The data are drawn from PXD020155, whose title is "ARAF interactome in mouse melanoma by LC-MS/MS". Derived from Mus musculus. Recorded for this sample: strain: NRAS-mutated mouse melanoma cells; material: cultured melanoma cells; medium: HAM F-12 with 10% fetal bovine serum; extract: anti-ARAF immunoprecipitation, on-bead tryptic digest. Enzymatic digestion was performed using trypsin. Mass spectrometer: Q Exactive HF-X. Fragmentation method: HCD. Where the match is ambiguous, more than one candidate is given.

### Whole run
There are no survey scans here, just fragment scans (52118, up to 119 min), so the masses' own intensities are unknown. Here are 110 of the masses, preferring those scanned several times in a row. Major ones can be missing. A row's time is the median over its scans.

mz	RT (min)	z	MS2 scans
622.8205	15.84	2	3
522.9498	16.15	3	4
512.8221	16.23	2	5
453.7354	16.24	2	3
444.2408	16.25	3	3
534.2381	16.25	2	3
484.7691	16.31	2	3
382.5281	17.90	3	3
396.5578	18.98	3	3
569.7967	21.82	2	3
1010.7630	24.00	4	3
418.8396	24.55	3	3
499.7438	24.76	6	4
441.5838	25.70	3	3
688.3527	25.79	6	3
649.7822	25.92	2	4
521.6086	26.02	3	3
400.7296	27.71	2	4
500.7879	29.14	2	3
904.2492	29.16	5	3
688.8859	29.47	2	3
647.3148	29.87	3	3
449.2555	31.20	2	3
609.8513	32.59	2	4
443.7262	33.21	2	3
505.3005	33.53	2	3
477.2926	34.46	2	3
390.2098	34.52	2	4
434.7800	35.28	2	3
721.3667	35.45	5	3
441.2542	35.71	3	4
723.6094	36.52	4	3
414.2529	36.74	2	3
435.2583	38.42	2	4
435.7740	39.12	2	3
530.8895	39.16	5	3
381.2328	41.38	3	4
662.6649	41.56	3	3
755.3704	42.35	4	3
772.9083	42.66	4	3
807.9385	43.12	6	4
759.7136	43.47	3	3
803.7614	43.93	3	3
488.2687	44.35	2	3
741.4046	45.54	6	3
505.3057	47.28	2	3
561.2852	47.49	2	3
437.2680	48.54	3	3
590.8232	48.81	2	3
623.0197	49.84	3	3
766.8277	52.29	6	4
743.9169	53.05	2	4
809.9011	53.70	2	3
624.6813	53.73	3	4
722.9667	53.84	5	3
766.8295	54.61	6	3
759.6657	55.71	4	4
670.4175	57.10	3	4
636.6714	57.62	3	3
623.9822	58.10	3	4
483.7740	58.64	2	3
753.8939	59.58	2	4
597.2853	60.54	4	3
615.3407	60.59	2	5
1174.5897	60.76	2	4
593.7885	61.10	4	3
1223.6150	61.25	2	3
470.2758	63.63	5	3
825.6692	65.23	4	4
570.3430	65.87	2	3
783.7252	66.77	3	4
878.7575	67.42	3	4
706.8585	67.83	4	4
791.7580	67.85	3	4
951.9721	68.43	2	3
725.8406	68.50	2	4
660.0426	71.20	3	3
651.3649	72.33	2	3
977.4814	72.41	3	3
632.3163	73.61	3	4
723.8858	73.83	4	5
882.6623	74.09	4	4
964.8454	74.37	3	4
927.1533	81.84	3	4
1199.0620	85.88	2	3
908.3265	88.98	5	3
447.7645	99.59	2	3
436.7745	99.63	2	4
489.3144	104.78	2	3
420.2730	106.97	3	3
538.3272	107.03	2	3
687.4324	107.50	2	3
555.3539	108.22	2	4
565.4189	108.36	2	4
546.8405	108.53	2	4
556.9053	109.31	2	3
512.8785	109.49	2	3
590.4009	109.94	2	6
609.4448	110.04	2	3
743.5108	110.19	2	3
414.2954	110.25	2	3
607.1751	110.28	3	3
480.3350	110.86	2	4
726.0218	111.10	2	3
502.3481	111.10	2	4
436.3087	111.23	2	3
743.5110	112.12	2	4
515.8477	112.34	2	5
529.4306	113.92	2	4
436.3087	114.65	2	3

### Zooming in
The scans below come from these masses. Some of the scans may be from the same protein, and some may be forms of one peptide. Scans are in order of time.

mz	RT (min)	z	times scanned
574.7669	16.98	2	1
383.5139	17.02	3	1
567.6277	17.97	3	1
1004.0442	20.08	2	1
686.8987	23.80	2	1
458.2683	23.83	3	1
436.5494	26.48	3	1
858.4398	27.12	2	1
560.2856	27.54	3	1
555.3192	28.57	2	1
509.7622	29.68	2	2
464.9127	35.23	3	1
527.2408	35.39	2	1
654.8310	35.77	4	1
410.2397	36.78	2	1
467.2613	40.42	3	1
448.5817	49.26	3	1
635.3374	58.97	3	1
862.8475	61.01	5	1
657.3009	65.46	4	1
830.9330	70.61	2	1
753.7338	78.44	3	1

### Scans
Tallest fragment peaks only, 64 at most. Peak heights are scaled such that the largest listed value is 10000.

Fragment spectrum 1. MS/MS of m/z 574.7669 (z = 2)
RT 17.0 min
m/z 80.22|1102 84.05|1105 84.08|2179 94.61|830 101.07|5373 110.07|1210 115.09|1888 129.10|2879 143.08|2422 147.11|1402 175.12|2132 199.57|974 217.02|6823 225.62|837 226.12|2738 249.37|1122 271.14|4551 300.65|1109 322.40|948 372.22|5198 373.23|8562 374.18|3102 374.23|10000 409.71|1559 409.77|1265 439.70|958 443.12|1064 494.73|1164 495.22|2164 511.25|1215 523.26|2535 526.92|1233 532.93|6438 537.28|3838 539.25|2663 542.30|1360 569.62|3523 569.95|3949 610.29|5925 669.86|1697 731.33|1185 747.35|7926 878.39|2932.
Proposed sequence: AAQMHSGYQR 99%
Identified fragments:
- immonium Q-NH3, 84.05
- immonium Q, 101.07
- immonium H, 110.07
- a2, 115.09
- b2, 143.08
- y1, 175.12
- b3, 271.14
- y6^2, 374.18
- y7^2, 439.70
- y8-H2O^2, 494.73
- y8-NH3^2, 495.22
- y4, 523.26
- b5, 539.25
- y5, 610.29
- y6, 747.35
- y7, 878.39

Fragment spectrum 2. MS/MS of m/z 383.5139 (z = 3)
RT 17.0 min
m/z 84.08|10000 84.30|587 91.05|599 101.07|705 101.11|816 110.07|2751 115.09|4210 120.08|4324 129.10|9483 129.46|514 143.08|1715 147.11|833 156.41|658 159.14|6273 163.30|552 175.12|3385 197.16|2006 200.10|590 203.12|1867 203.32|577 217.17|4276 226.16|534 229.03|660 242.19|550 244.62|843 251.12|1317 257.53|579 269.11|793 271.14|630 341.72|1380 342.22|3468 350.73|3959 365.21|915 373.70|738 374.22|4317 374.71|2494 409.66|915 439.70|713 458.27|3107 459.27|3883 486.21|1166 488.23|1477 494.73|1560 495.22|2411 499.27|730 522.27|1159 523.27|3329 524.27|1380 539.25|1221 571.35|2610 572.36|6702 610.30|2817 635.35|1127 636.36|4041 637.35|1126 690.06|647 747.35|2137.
Same neutral mass as scan 1, at another charge and at about the same time. Shared peaks include scan 1's b2, b3, b5, y1, y4, y5, y6 and y7^2.
Proposed sequence: AAQMHSGYQR 99%
Identified fragments:
- immonium Q, 101.07
- immonium H, 110.07
- a2, 115.09
- b2, 143.08
- y1, 175.12
- b3, 271.14
- y7^2, 439.70
- y8-H2O^2, 494.73
- y8-NH3^2, 495.22
- y4, 523.27
- b5, 539.25
- y5, 610.30
- y6, 747.35

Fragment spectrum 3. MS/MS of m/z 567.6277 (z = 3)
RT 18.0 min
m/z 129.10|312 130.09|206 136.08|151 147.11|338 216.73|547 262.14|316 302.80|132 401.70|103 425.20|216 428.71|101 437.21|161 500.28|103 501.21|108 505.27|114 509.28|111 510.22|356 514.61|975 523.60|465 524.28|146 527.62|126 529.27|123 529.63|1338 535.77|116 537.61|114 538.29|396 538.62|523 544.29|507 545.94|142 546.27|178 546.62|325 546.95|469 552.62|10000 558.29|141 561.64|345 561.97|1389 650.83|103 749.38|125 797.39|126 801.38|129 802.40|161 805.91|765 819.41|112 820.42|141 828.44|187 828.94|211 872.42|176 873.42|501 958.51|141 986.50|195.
Proposed sequence: no peptide assigned

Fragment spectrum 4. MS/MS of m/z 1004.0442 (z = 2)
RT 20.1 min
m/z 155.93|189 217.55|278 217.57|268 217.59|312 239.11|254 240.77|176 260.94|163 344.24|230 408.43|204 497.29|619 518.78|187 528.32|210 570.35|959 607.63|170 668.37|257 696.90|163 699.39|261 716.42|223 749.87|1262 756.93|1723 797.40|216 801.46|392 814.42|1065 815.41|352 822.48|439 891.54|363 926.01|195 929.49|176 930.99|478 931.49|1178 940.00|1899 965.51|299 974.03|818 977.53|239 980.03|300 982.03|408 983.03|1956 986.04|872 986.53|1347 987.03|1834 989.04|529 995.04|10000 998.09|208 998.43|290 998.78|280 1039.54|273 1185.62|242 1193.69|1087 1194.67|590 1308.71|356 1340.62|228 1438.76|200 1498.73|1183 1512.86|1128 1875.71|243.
Proposed sequence: RAVSREDSQRPGAHLTVK 90%
Identified fragments:
- b5, 570.35
- b6, 699.39
- b7-NH3, 797.40
- b7, 814.42
- y8, 822.48
- y17^2, 926.01
- b17^2, 930.99
- precursor-H2O^2, 995.04
- b10, 1185.62
- y11, 1193.69
- y12, 1308.71

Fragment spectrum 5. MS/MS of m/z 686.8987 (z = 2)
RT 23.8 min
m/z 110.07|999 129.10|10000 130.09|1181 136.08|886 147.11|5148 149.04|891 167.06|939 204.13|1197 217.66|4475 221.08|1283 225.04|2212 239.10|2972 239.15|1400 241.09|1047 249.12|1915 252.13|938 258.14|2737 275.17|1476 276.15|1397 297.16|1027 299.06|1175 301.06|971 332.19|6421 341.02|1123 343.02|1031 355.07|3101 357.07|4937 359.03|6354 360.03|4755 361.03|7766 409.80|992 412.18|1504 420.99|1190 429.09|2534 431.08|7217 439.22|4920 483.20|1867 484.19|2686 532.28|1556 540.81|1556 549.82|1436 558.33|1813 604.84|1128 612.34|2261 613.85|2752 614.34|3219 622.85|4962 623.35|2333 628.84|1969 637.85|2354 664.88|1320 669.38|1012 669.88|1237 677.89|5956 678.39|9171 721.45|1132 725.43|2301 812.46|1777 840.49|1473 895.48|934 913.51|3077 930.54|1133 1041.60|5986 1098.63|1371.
Proposed sequence: RINVELSTKGQK 99%
Identified fragments:
- y1-H2O, 129.10
- y1-NH3, 130.09
- y1, 147.11
- y2-NH3, 258.14
- y2, 275.17
- y3, 332.19
- b10-H2O^2, 540.81
- b10^2, 549.82
- b11-H2O^2, 604.84
- b5, 612.34
- b11^2, 613.85
- b11^2 13C, 614.34
- precursor-H2O^2, 677.89
- precursor-NH3^2, 678.39
- b6, 725.43
- b7, 812.46
- b8, 913.51
- b9, 1041.60
- b10, 1098.63

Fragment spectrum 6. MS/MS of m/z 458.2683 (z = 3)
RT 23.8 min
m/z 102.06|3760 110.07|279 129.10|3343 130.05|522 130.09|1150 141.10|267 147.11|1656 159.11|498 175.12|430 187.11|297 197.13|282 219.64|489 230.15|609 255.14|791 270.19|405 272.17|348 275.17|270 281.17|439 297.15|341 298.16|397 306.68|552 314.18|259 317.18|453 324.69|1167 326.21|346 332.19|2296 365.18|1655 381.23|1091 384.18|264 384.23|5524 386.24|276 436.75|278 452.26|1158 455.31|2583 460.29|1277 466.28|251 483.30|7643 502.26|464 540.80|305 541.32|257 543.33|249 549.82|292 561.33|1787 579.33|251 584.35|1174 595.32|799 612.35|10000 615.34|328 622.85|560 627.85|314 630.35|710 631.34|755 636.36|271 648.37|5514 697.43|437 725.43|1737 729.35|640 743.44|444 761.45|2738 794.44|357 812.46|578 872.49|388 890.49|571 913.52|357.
The same neutral mass as scan 5, in a different charge state and at about the same time. Recurring here: scan 5's b5, b6, b7, b8, b10^2, y1, y2 and y3.
Proposed sequence: RINVELSTKGQK 99%
Identified fragments:
- immonium E, 102.06
- y1-H2O, 129.10
- y1-NH3, 130.09
- y1, 147.11
- internal TK, 230.15
- b2, 270.19
- y5-H2O^2, 272.17
- y2, 275.17
- y5^2, 281.17
- b5-NH3^2, 298.16
- b5^2, 306.68
- y3-H2O, 314.18
- internal STK, 317.18
- y6^2, 324.69
- y3, 332.19
- y7^2, 381.23
- b3, 384.23
- y8-H2O^2, 436.75
- precursor-H2O^3, 452.26
- a4, 455.31
- y4, 460.29
- b4-NH3, 466.28
- b4, 483.30
- y5-H2O, 543.33
- b10^2, 549.82
- y5, 561.33
- a5, 584.35
- b5-NH3, 595.32
- b5, 612.35
- y6-H2O, 630.35
- y6-NH3, 631.34
- y6, 648.37
- a6, 697.43
- b6, 725.43
- y7-H2O, 743.44
- y7, 761.45
- b7-H2O, 794.44
- b7, 812.46
- y8-H2O, 872.49
- y8, 890.49
- b8, 913.52

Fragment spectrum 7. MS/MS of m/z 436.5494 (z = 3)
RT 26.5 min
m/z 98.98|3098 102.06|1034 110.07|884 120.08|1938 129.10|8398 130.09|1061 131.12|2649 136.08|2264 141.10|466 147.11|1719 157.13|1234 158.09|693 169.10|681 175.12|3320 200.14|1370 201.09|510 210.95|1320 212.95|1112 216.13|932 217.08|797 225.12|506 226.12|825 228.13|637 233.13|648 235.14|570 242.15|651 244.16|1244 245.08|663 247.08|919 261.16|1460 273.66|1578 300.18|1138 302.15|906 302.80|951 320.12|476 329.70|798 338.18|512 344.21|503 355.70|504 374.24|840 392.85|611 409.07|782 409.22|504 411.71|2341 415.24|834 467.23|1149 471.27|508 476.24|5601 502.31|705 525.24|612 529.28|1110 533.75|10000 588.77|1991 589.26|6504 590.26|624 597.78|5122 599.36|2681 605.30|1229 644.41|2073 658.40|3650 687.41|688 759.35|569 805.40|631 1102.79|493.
Proposed sequence: LQDEFENRTR 99%
Identified fragments:
- immonium E, 102.06
- immonium F, 120.08
- y1-NH3, 158.09
- y1, 175.12
- internal DE-CO, 217.08
- b2-NH3, 225.12
- b2, 242.15
- internal DE, 245.08
- y4^2, 273.66
- y6^2, 411.71
- y7-H2O^2, 467.23
- y7^2, 476.24
- y8-NH3^2, 525.24
- y4-NH3, 529.28
- y8^2, 533.75
- y9-H2O^2, 588.77
- y9-NH3^2, 589.26
- y9^2, 597.78
- y6-NH3, 805.40

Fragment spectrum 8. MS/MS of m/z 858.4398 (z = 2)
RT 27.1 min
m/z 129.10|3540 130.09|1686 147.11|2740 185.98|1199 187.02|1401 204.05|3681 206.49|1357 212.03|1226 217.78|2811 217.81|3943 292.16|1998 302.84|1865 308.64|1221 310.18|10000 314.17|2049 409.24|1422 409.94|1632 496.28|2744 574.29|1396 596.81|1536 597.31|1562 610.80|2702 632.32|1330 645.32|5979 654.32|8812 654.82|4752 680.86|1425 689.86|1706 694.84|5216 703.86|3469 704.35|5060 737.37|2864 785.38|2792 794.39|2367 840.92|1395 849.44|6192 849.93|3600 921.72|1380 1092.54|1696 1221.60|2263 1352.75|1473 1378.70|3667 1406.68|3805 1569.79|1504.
Proposed sequence: IEALQRHENESVYK 99%
Identified fragments:
- y1-H2O, 129.10
- y1-NH3, 130.09
- y1, 147.11
- y2-H2O, 292.16
- y2, 310.18
- b3, 314.17
- y3, 409.24
- y4, 496.28
- b10^2, 610.80
- y10^2, 645.32
- b11^2, 654.32
- b12-H2O^2, 694.84
- b12^2, 703.86
- b12^2 13C, 704.35
- y12^2, 737.37
- b13^2, 785.38
- precursor-H2O^2, 849.44
- precursor-NH3^2, 849.93
- a12, 1378.70
- b12, 1406.68

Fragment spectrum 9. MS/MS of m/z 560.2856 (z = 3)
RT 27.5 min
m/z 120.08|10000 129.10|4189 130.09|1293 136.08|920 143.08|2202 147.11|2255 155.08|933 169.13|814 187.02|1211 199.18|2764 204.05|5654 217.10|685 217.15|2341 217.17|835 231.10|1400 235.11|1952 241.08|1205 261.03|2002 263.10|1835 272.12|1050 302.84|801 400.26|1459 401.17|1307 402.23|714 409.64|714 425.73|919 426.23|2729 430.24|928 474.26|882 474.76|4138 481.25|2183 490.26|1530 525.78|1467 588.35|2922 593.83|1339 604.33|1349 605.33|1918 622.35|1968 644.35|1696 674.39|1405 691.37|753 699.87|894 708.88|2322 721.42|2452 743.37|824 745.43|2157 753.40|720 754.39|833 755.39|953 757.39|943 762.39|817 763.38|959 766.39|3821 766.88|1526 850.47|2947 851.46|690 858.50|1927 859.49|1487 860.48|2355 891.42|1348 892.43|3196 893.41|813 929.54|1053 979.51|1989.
Proposed sequence: FDETEQALANERKK 99%
Identified fragments:
- immonium F, 120.08
- y1-H2O, 129.10
- y1-NH3, 130.09
- y1, 147.11
- a2, 235.11
- b2, 263.10
- y10^2, 593.83
- y11^2, 644.35
- y5, 674.39
- y12-H2O^2, 699.87
- y12^2, 708.88
- y6, 745.43
- y13-H2O^2, 757.39
- y13^2, 766.39
- b13^2, 766.88
- y7, 858.50
- y8, 929.54

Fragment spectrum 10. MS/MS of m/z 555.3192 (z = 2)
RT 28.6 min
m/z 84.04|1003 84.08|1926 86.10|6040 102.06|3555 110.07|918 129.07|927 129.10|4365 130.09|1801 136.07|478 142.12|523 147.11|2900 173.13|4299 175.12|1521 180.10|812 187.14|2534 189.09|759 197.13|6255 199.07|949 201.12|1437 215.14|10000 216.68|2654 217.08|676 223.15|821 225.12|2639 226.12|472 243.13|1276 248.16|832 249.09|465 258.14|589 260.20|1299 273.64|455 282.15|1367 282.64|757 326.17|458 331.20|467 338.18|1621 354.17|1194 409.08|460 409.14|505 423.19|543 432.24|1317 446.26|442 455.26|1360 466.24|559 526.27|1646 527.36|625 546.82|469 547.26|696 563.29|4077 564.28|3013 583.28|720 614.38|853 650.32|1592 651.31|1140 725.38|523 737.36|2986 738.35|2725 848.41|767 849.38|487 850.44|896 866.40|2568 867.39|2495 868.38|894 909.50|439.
Proposed sequence: SLGTHSPAVLK 99%
Identified fragments:
- immonium K-NH3, 84.08
- immonium L/I, 86.10
- immonium H, 110.07
- y1-H2O, 129.10
- y1-NH3, 130.09
- y1, 147.11
- a2, 173.13
- b2, 201.12
- b3, 258.14
- y2, 260.20
- y9-H2O^2, 446.26
- y9^2, 455.26
- y5, 527.36
- precursor-NH3^2, 546.82
- b6, 583.28
- y6, 614.38
- b9, 850.44

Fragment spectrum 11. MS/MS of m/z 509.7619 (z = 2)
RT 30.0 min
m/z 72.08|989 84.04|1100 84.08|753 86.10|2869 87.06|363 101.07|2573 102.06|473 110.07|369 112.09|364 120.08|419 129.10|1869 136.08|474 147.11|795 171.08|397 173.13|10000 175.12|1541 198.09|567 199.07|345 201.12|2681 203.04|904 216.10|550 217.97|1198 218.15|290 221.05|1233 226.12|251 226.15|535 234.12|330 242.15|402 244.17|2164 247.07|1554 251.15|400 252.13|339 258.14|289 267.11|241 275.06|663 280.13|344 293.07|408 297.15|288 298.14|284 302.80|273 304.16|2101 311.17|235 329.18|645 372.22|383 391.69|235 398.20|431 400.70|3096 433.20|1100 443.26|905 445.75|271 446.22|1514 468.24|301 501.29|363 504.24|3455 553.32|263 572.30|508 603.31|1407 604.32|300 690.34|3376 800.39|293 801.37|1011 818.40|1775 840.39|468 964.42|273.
Proposed sequence: SLQSVAEER 99%
Identified fragments:
- immonium V, 72.08
- immonium E-H2O, 84.04
- immonium L/I, 86.10
- immonium Q, 101.07
- immonium E, 102.06
- immonium R-NH3, 112.09
- a2, 173.13
- y1, 175.12
- internal QS-H2O, 198.09
- b2, 201.12
- internal QS, 216.10
- internal LQ, 242.15
- internal SVA, 258.14
- y2, 304.16
- b3-H2O, 311.17
- b3, 329.18
- b4-H2O, 398.20
- y7-H2O^2, 400.70
- y3, 433.20
- y4, 504.24
- y5, 603.31
- y6, 690.34
- y7-H2O, 800.39
- y7-NH3, 801.37
- y7, 818.40

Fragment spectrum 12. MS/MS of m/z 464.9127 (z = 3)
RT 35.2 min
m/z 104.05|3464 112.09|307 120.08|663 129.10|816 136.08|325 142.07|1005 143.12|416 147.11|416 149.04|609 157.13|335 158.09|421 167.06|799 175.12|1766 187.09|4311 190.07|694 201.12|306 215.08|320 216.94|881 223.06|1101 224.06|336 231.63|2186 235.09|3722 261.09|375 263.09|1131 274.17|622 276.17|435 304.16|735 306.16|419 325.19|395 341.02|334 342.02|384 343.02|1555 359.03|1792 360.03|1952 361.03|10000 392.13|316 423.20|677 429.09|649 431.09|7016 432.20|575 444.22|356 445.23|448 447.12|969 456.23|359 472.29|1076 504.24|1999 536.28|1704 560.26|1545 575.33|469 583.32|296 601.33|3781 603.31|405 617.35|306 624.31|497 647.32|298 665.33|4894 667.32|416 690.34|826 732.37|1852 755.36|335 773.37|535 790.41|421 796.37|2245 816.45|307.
Against scan 11, the neutral mass is about 374.21 Da heavier. The peaks in common include scan 11's y1, y2, y4, y5 and y6. Moved by the same mass: scan 11's b2 to 575.33 (b5 here).
Proposed sequence: FARSLQSVAEER 90%
Identified fragments:
- immonium R-NH3, 112.09
- immonium F, 120.08
- y1-NH3, 158.09
- y1, 175.12
- y2, 304.16
- y4, 504.24
- b10-H2O^2, 536.28
- b5, 575.33
- y5, 603.31
- y6, 690.34
- b7, 790.41

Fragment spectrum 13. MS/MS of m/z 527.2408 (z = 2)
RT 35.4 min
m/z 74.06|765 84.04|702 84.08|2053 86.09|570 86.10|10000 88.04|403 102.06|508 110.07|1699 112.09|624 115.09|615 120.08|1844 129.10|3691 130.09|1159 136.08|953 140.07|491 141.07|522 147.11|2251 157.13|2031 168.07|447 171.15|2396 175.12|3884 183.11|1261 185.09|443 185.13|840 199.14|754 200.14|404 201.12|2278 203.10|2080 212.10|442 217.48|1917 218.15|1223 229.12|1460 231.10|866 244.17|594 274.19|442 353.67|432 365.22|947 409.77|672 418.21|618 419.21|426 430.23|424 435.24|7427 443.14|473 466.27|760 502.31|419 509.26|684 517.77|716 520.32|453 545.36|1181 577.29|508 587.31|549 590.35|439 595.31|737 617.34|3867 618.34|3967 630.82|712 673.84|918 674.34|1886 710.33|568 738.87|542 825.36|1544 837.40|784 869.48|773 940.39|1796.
Proposed sequence: LDDDETFAK 99%
Identified fragments:
- immonium T, 74.06
- immonium E-H2O, 84.04
- immonium K-NH3, 84.08
- immonium L/I, 86.10
- immonium D, 88.04
- immonium E, 102.06
- immonium F, 120.08
- y1-H2O, 129.10
- y1-NH3, 130.09
- y1, 147.11
- y2-H2O, 200.14
- a2, 201.12
- y2, 218.15
- b2, 229.12
- y3, 365.22
- y4, 466.27
- y5-H2O, 577.29
- y5, 595.31
- y6, 710.33
- y7, 825.36
- y8, 940.39

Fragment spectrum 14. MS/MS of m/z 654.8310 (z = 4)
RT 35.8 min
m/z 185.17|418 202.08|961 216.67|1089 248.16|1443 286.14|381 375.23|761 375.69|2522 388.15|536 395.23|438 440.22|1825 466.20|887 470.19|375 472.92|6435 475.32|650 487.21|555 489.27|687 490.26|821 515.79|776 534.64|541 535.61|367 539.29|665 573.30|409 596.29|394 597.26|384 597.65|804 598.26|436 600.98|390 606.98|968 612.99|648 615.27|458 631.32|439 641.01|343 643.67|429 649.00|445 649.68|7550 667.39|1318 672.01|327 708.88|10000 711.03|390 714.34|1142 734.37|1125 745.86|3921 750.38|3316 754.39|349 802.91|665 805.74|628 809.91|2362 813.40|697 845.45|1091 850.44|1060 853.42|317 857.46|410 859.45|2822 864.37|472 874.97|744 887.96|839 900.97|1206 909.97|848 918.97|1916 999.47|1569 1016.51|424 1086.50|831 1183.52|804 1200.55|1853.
Proposed sequence: NSGEVVQQKDDPRADVKPYDVTR 90%
Identified fragments:
- b2, 202.08
- internal GEV, 286.14
- y3, 375.23
- y6^2, 375.69
- b4, 388.15
- internal DPRA, 440.22
- b5-NH3, 470.19
- y12^3, 472.92
- b5, 487.21
- y8^2, 489.27
- y4, 490.26
- internal PRADV, 539.29
- y10-H2O^2, 573.30
- internal PRADVK, 667.39
- y12^2, 708.88
- b7, 714.34
- y6, 750.38
- y21^3, 805.74
- y15^2, 887.96
- b11-NH3, 1183.52
- b11, 1200.55

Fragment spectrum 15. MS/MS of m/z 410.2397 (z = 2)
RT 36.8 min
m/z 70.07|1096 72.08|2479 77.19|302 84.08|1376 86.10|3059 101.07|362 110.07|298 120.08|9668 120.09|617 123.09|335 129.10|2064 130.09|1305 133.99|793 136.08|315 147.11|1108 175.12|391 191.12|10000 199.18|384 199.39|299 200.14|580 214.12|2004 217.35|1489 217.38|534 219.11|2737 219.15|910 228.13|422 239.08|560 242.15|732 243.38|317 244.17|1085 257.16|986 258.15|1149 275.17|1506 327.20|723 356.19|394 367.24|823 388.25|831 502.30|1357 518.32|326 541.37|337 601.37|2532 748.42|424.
Proposed sequence: AFVNIQK 99%
Identified fragments:
- immonium V, 72.08
- immonium K-NH3, 84.08
- immonium L/I, 86.10
- immonium Q, 101.07
- immonium F, 120.08
- y1-H2O, 129.10
- y1-NH3, 130.09
- y1, 147.11
- a2, 191.12
- internal NI-CO, 200.14
- internal VN, 214.12
- b2, 219.11
- internal NI, 228.13
- internal IQ, 242.15
- y2-H2O, 257.16
- y2-NH3, 258.15
- y2, 275.17
- internal VNI, 327.20
- internal NIQ, 356.19
- y3, 388.25
- y4, 502.30
- y5, 601.37

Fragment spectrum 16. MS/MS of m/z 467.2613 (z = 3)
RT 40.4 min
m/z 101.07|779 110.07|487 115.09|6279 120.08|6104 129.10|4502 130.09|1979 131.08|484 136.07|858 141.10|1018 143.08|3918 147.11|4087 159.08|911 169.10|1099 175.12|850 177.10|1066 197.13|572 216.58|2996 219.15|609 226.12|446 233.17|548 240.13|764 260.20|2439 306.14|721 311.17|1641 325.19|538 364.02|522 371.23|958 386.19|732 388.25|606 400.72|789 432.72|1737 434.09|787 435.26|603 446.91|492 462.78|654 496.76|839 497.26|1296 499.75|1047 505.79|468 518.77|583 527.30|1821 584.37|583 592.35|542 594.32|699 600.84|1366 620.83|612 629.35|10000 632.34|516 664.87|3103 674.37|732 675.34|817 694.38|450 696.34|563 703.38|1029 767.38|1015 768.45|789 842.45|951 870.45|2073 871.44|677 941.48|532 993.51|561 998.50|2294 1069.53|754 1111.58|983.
Proposed sequence: AAGFERPSPVQLK 99%
Identified fragments:
- immonium Q, 101.07
- a2, 115.09
- immonium F, 120.08
- y1-H2O, 129.10
- y1-NH3, 130.09
- b2, 143.08
- y1, 147.11
- internal PV, 197.13
- y2, 260.20
- internal PVQ, 325.19
- y3-NH3, 371.23
- y3, 388.25
- y8^2, 462.78
- y9^2, 527.30
- y5, 584.37
- y10^2, 600.84
- y11-NH3^2, 620.83
- y11^2, 629.35
- y12^2, 664.87
- y7, 768.45

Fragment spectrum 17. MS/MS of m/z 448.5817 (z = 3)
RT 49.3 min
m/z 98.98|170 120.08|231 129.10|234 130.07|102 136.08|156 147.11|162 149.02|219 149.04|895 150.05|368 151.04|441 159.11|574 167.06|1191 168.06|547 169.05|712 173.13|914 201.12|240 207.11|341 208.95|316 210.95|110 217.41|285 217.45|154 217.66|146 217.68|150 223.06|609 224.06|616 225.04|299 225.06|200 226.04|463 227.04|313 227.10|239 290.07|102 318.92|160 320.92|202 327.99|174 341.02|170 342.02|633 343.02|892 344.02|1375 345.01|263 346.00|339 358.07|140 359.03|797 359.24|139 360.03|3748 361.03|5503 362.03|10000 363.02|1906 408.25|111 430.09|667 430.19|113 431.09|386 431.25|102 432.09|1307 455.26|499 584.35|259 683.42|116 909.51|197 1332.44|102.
Proposed sequence: SISFPEVPRSPK 90%
Identified fragments:
- immonium F, 120.08
- y1-H2O, 129.10
- y1, 147.11
- a2, 173.13
- b2, 201.12
- y8^2, 455.26
- y5, 584.35
- y6, 683.42
- y8, 909.51

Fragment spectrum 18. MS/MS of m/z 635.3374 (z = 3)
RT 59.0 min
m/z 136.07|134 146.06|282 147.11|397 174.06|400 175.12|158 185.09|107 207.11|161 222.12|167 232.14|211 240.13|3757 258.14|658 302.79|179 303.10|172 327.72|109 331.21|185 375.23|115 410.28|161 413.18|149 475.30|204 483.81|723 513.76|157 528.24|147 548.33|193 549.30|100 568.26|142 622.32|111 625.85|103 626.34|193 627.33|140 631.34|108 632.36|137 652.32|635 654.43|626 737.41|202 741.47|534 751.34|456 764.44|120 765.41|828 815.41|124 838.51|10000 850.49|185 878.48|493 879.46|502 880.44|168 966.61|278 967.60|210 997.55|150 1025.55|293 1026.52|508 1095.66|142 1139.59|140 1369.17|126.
Proposed sequence: SRGFGFILFKDSSSVEK 90%
Identified fragments:
- y1, 147.11
- y2-H2O, 258.14
- y9^2, 513.76
- b6, 652.32
- a7, 737.41
- y7, 751.34
- b7, 765.41
- a8, 850.49
- b8, 878.48
- a9, 997.55
- b9, 1025.55
- y10, 1139.59

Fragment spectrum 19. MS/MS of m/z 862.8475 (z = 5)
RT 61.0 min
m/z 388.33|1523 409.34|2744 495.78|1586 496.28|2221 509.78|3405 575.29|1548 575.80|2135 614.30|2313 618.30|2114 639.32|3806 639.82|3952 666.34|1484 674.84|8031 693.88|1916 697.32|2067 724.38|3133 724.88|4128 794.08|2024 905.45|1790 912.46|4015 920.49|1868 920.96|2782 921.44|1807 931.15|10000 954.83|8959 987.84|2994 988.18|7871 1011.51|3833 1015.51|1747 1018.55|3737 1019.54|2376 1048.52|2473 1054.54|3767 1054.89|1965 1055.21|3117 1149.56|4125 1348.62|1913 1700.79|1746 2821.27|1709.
Proposed sequence: unidentified

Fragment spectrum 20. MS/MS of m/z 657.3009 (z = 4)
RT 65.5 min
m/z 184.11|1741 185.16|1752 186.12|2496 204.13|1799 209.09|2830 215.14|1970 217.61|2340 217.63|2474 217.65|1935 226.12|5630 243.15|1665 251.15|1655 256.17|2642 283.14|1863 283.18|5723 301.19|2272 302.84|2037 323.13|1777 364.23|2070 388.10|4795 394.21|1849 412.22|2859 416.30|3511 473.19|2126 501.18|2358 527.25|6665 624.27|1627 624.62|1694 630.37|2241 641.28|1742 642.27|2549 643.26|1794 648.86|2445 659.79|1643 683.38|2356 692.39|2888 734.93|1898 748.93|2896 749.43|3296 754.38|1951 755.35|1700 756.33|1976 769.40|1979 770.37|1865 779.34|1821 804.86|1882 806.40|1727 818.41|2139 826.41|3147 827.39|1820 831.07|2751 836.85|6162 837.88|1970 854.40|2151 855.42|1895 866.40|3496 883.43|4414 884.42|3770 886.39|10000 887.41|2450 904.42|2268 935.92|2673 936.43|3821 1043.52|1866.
Proposed sequence: unknown

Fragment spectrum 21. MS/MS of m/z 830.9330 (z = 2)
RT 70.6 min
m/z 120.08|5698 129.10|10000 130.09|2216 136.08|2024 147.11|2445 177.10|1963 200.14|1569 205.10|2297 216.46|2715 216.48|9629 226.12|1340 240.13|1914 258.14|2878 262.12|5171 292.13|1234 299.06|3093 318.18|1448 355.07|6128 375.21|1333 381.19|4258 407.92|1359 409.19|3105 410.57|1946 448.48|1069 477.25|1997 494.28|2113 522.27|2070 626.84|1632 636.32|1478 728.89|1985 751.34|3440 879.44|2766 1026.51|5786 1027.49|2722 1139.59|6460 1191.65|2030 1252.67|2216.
Relative to scan 18, this peptide measures about 243.14 Da lighter. The peaks in common include that scan's y1, y7 and y10. Shifted by that mass: scan 18's b6 to 409.19 (b4 here), b7 to 522.27 (b5 here).
Proposed sequence: GFGFILFKDSSSVEK 99%
Identified fragments:
- immonium F, 120.08
- y1-H2O, 129.10
- y1-NH3, 130.09
- y1, 147.11
- a2, 177.10
- b2, 205.10
- y2-H2O, 258.14
- b3, 262.12
- a4, 381.19
- b4, 409.19
- a5, 494.28
- b5, 522.27
- y11^2, 626.84
- y6, 636.32
- y13^2, 728.89
- y7, 751.34
- y8, 879.44
- y9, 1026.51
- y10, 1139.59
- y11, 1252.67

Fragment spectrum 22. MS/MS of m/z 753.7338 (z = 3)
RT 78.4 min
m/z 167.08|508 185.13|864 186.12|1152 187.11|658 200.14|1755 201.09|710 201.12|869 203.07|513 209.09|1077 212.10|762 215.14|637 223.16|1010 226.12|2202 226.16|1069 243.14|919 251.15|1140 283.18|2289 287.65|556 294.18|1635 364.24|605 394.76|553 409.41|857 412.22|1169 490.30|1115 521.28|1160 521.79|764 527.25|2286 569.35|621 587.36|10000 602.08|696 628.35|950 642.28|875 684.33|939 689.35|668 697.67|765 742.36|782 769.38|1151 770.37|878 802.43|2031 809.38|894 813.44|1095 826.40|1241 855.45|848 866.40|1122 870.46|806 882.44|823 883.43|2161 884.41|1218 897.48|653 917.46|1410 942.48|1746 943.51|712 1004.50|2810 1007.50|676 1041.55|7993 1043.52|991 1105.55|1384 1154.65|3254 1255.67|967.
Proposed sequence: VSLERLDLDLTSDSQPPVFK 99%
Identified fragments:
- b2, 187.11
- internal SL, 201.12
- internal SD, 203.07
- internal LT, 215.14
- internal QP, 226.12
- y2, 294.18
- y4, 490.30
- b9^2, 521.28
- y5, 587.36
- b11^2, 628.35
- y7, 802.43
- b7, 813.44
- y8, 917.46
- y9, 1004.50
- b9, 1041.55
- y10, 1105.55
- b10, 1154.65
- b11, 1255.67

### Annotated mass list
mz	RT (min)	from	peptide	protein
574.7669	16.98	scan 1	AAQMHSGYQR	Rbm14
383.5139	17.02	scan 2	AAQMHSGYQR	Rbm14
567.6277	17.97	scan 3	unlabelled	-
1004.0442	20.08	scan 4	RAVSREDSQRPGAHLTVK	Hnrnpa1
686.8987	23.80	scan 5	RINVELSTKGQK	Rbm14
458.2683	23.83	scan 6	RINVELSTKGQK	Rbm14
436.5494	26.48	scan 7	LQDEFENRTR	Eif4g2
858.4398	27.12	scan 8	IEALQRHENESVYK	Kpna2
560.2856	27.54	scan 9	FDETEQALANERKK	Ddx46
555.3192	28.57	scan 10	SLGTHSPAVLK	Mki67
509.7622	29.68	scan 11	SLQSVAEER	Rpl15
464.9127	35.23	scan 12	FARSLQSVAEER	Rpl15
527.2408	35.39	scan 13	LDDDETFAK	Svil
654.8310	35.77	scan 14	NSGEVVQQKDDPRADVKPYDVTR	Svil
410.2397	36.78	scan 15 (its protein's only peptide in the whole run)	AFVNIQK	Rbis (rests on one peptide)
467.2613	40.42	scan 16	AAGFERPSPVQLK	Ddx20
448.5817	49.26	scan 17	SISFPEVPRSPK	Svil
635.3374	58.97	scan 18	SRGFGFILFKDSSSVEK	Hnrnpab
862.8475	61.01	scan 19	unlabelled	-
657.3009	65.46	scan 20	unlabelled	-
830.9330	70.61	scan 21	GFGFILFKDSSSVEK	Hnrnpab
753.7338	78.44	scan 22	VSLERLDLDLTSDSQPPVFK	Trim28

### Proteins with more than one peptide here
- Scans 1, 2, 5 and 6: 2 peptides of RNA-binding protein 14 (Rbm14, Q8C2Q3). These scans cover residues 141-152 and 658-667 of its 669 residues.
- Scans 11 and 12: 2 peptides of Large ribosomal subunit protein eL15 (Rpl15, Q9CZM2). These scans cover residues 94-105 of its 204 residues.
- Scans 13, 14 and 17: 3 peptides of Supervillin (Svil, Q8K4L3). These scans cover residues 218-229, 1258-1266 and 1648-1670 of its 2170 residues.
- Scans 18 and 21: 2 peptides of Heterogeneous nuclear ribonucleoprotein A/B (Hnrnpab, Q99020). These scans cover residues 115-131 of its 285 residues.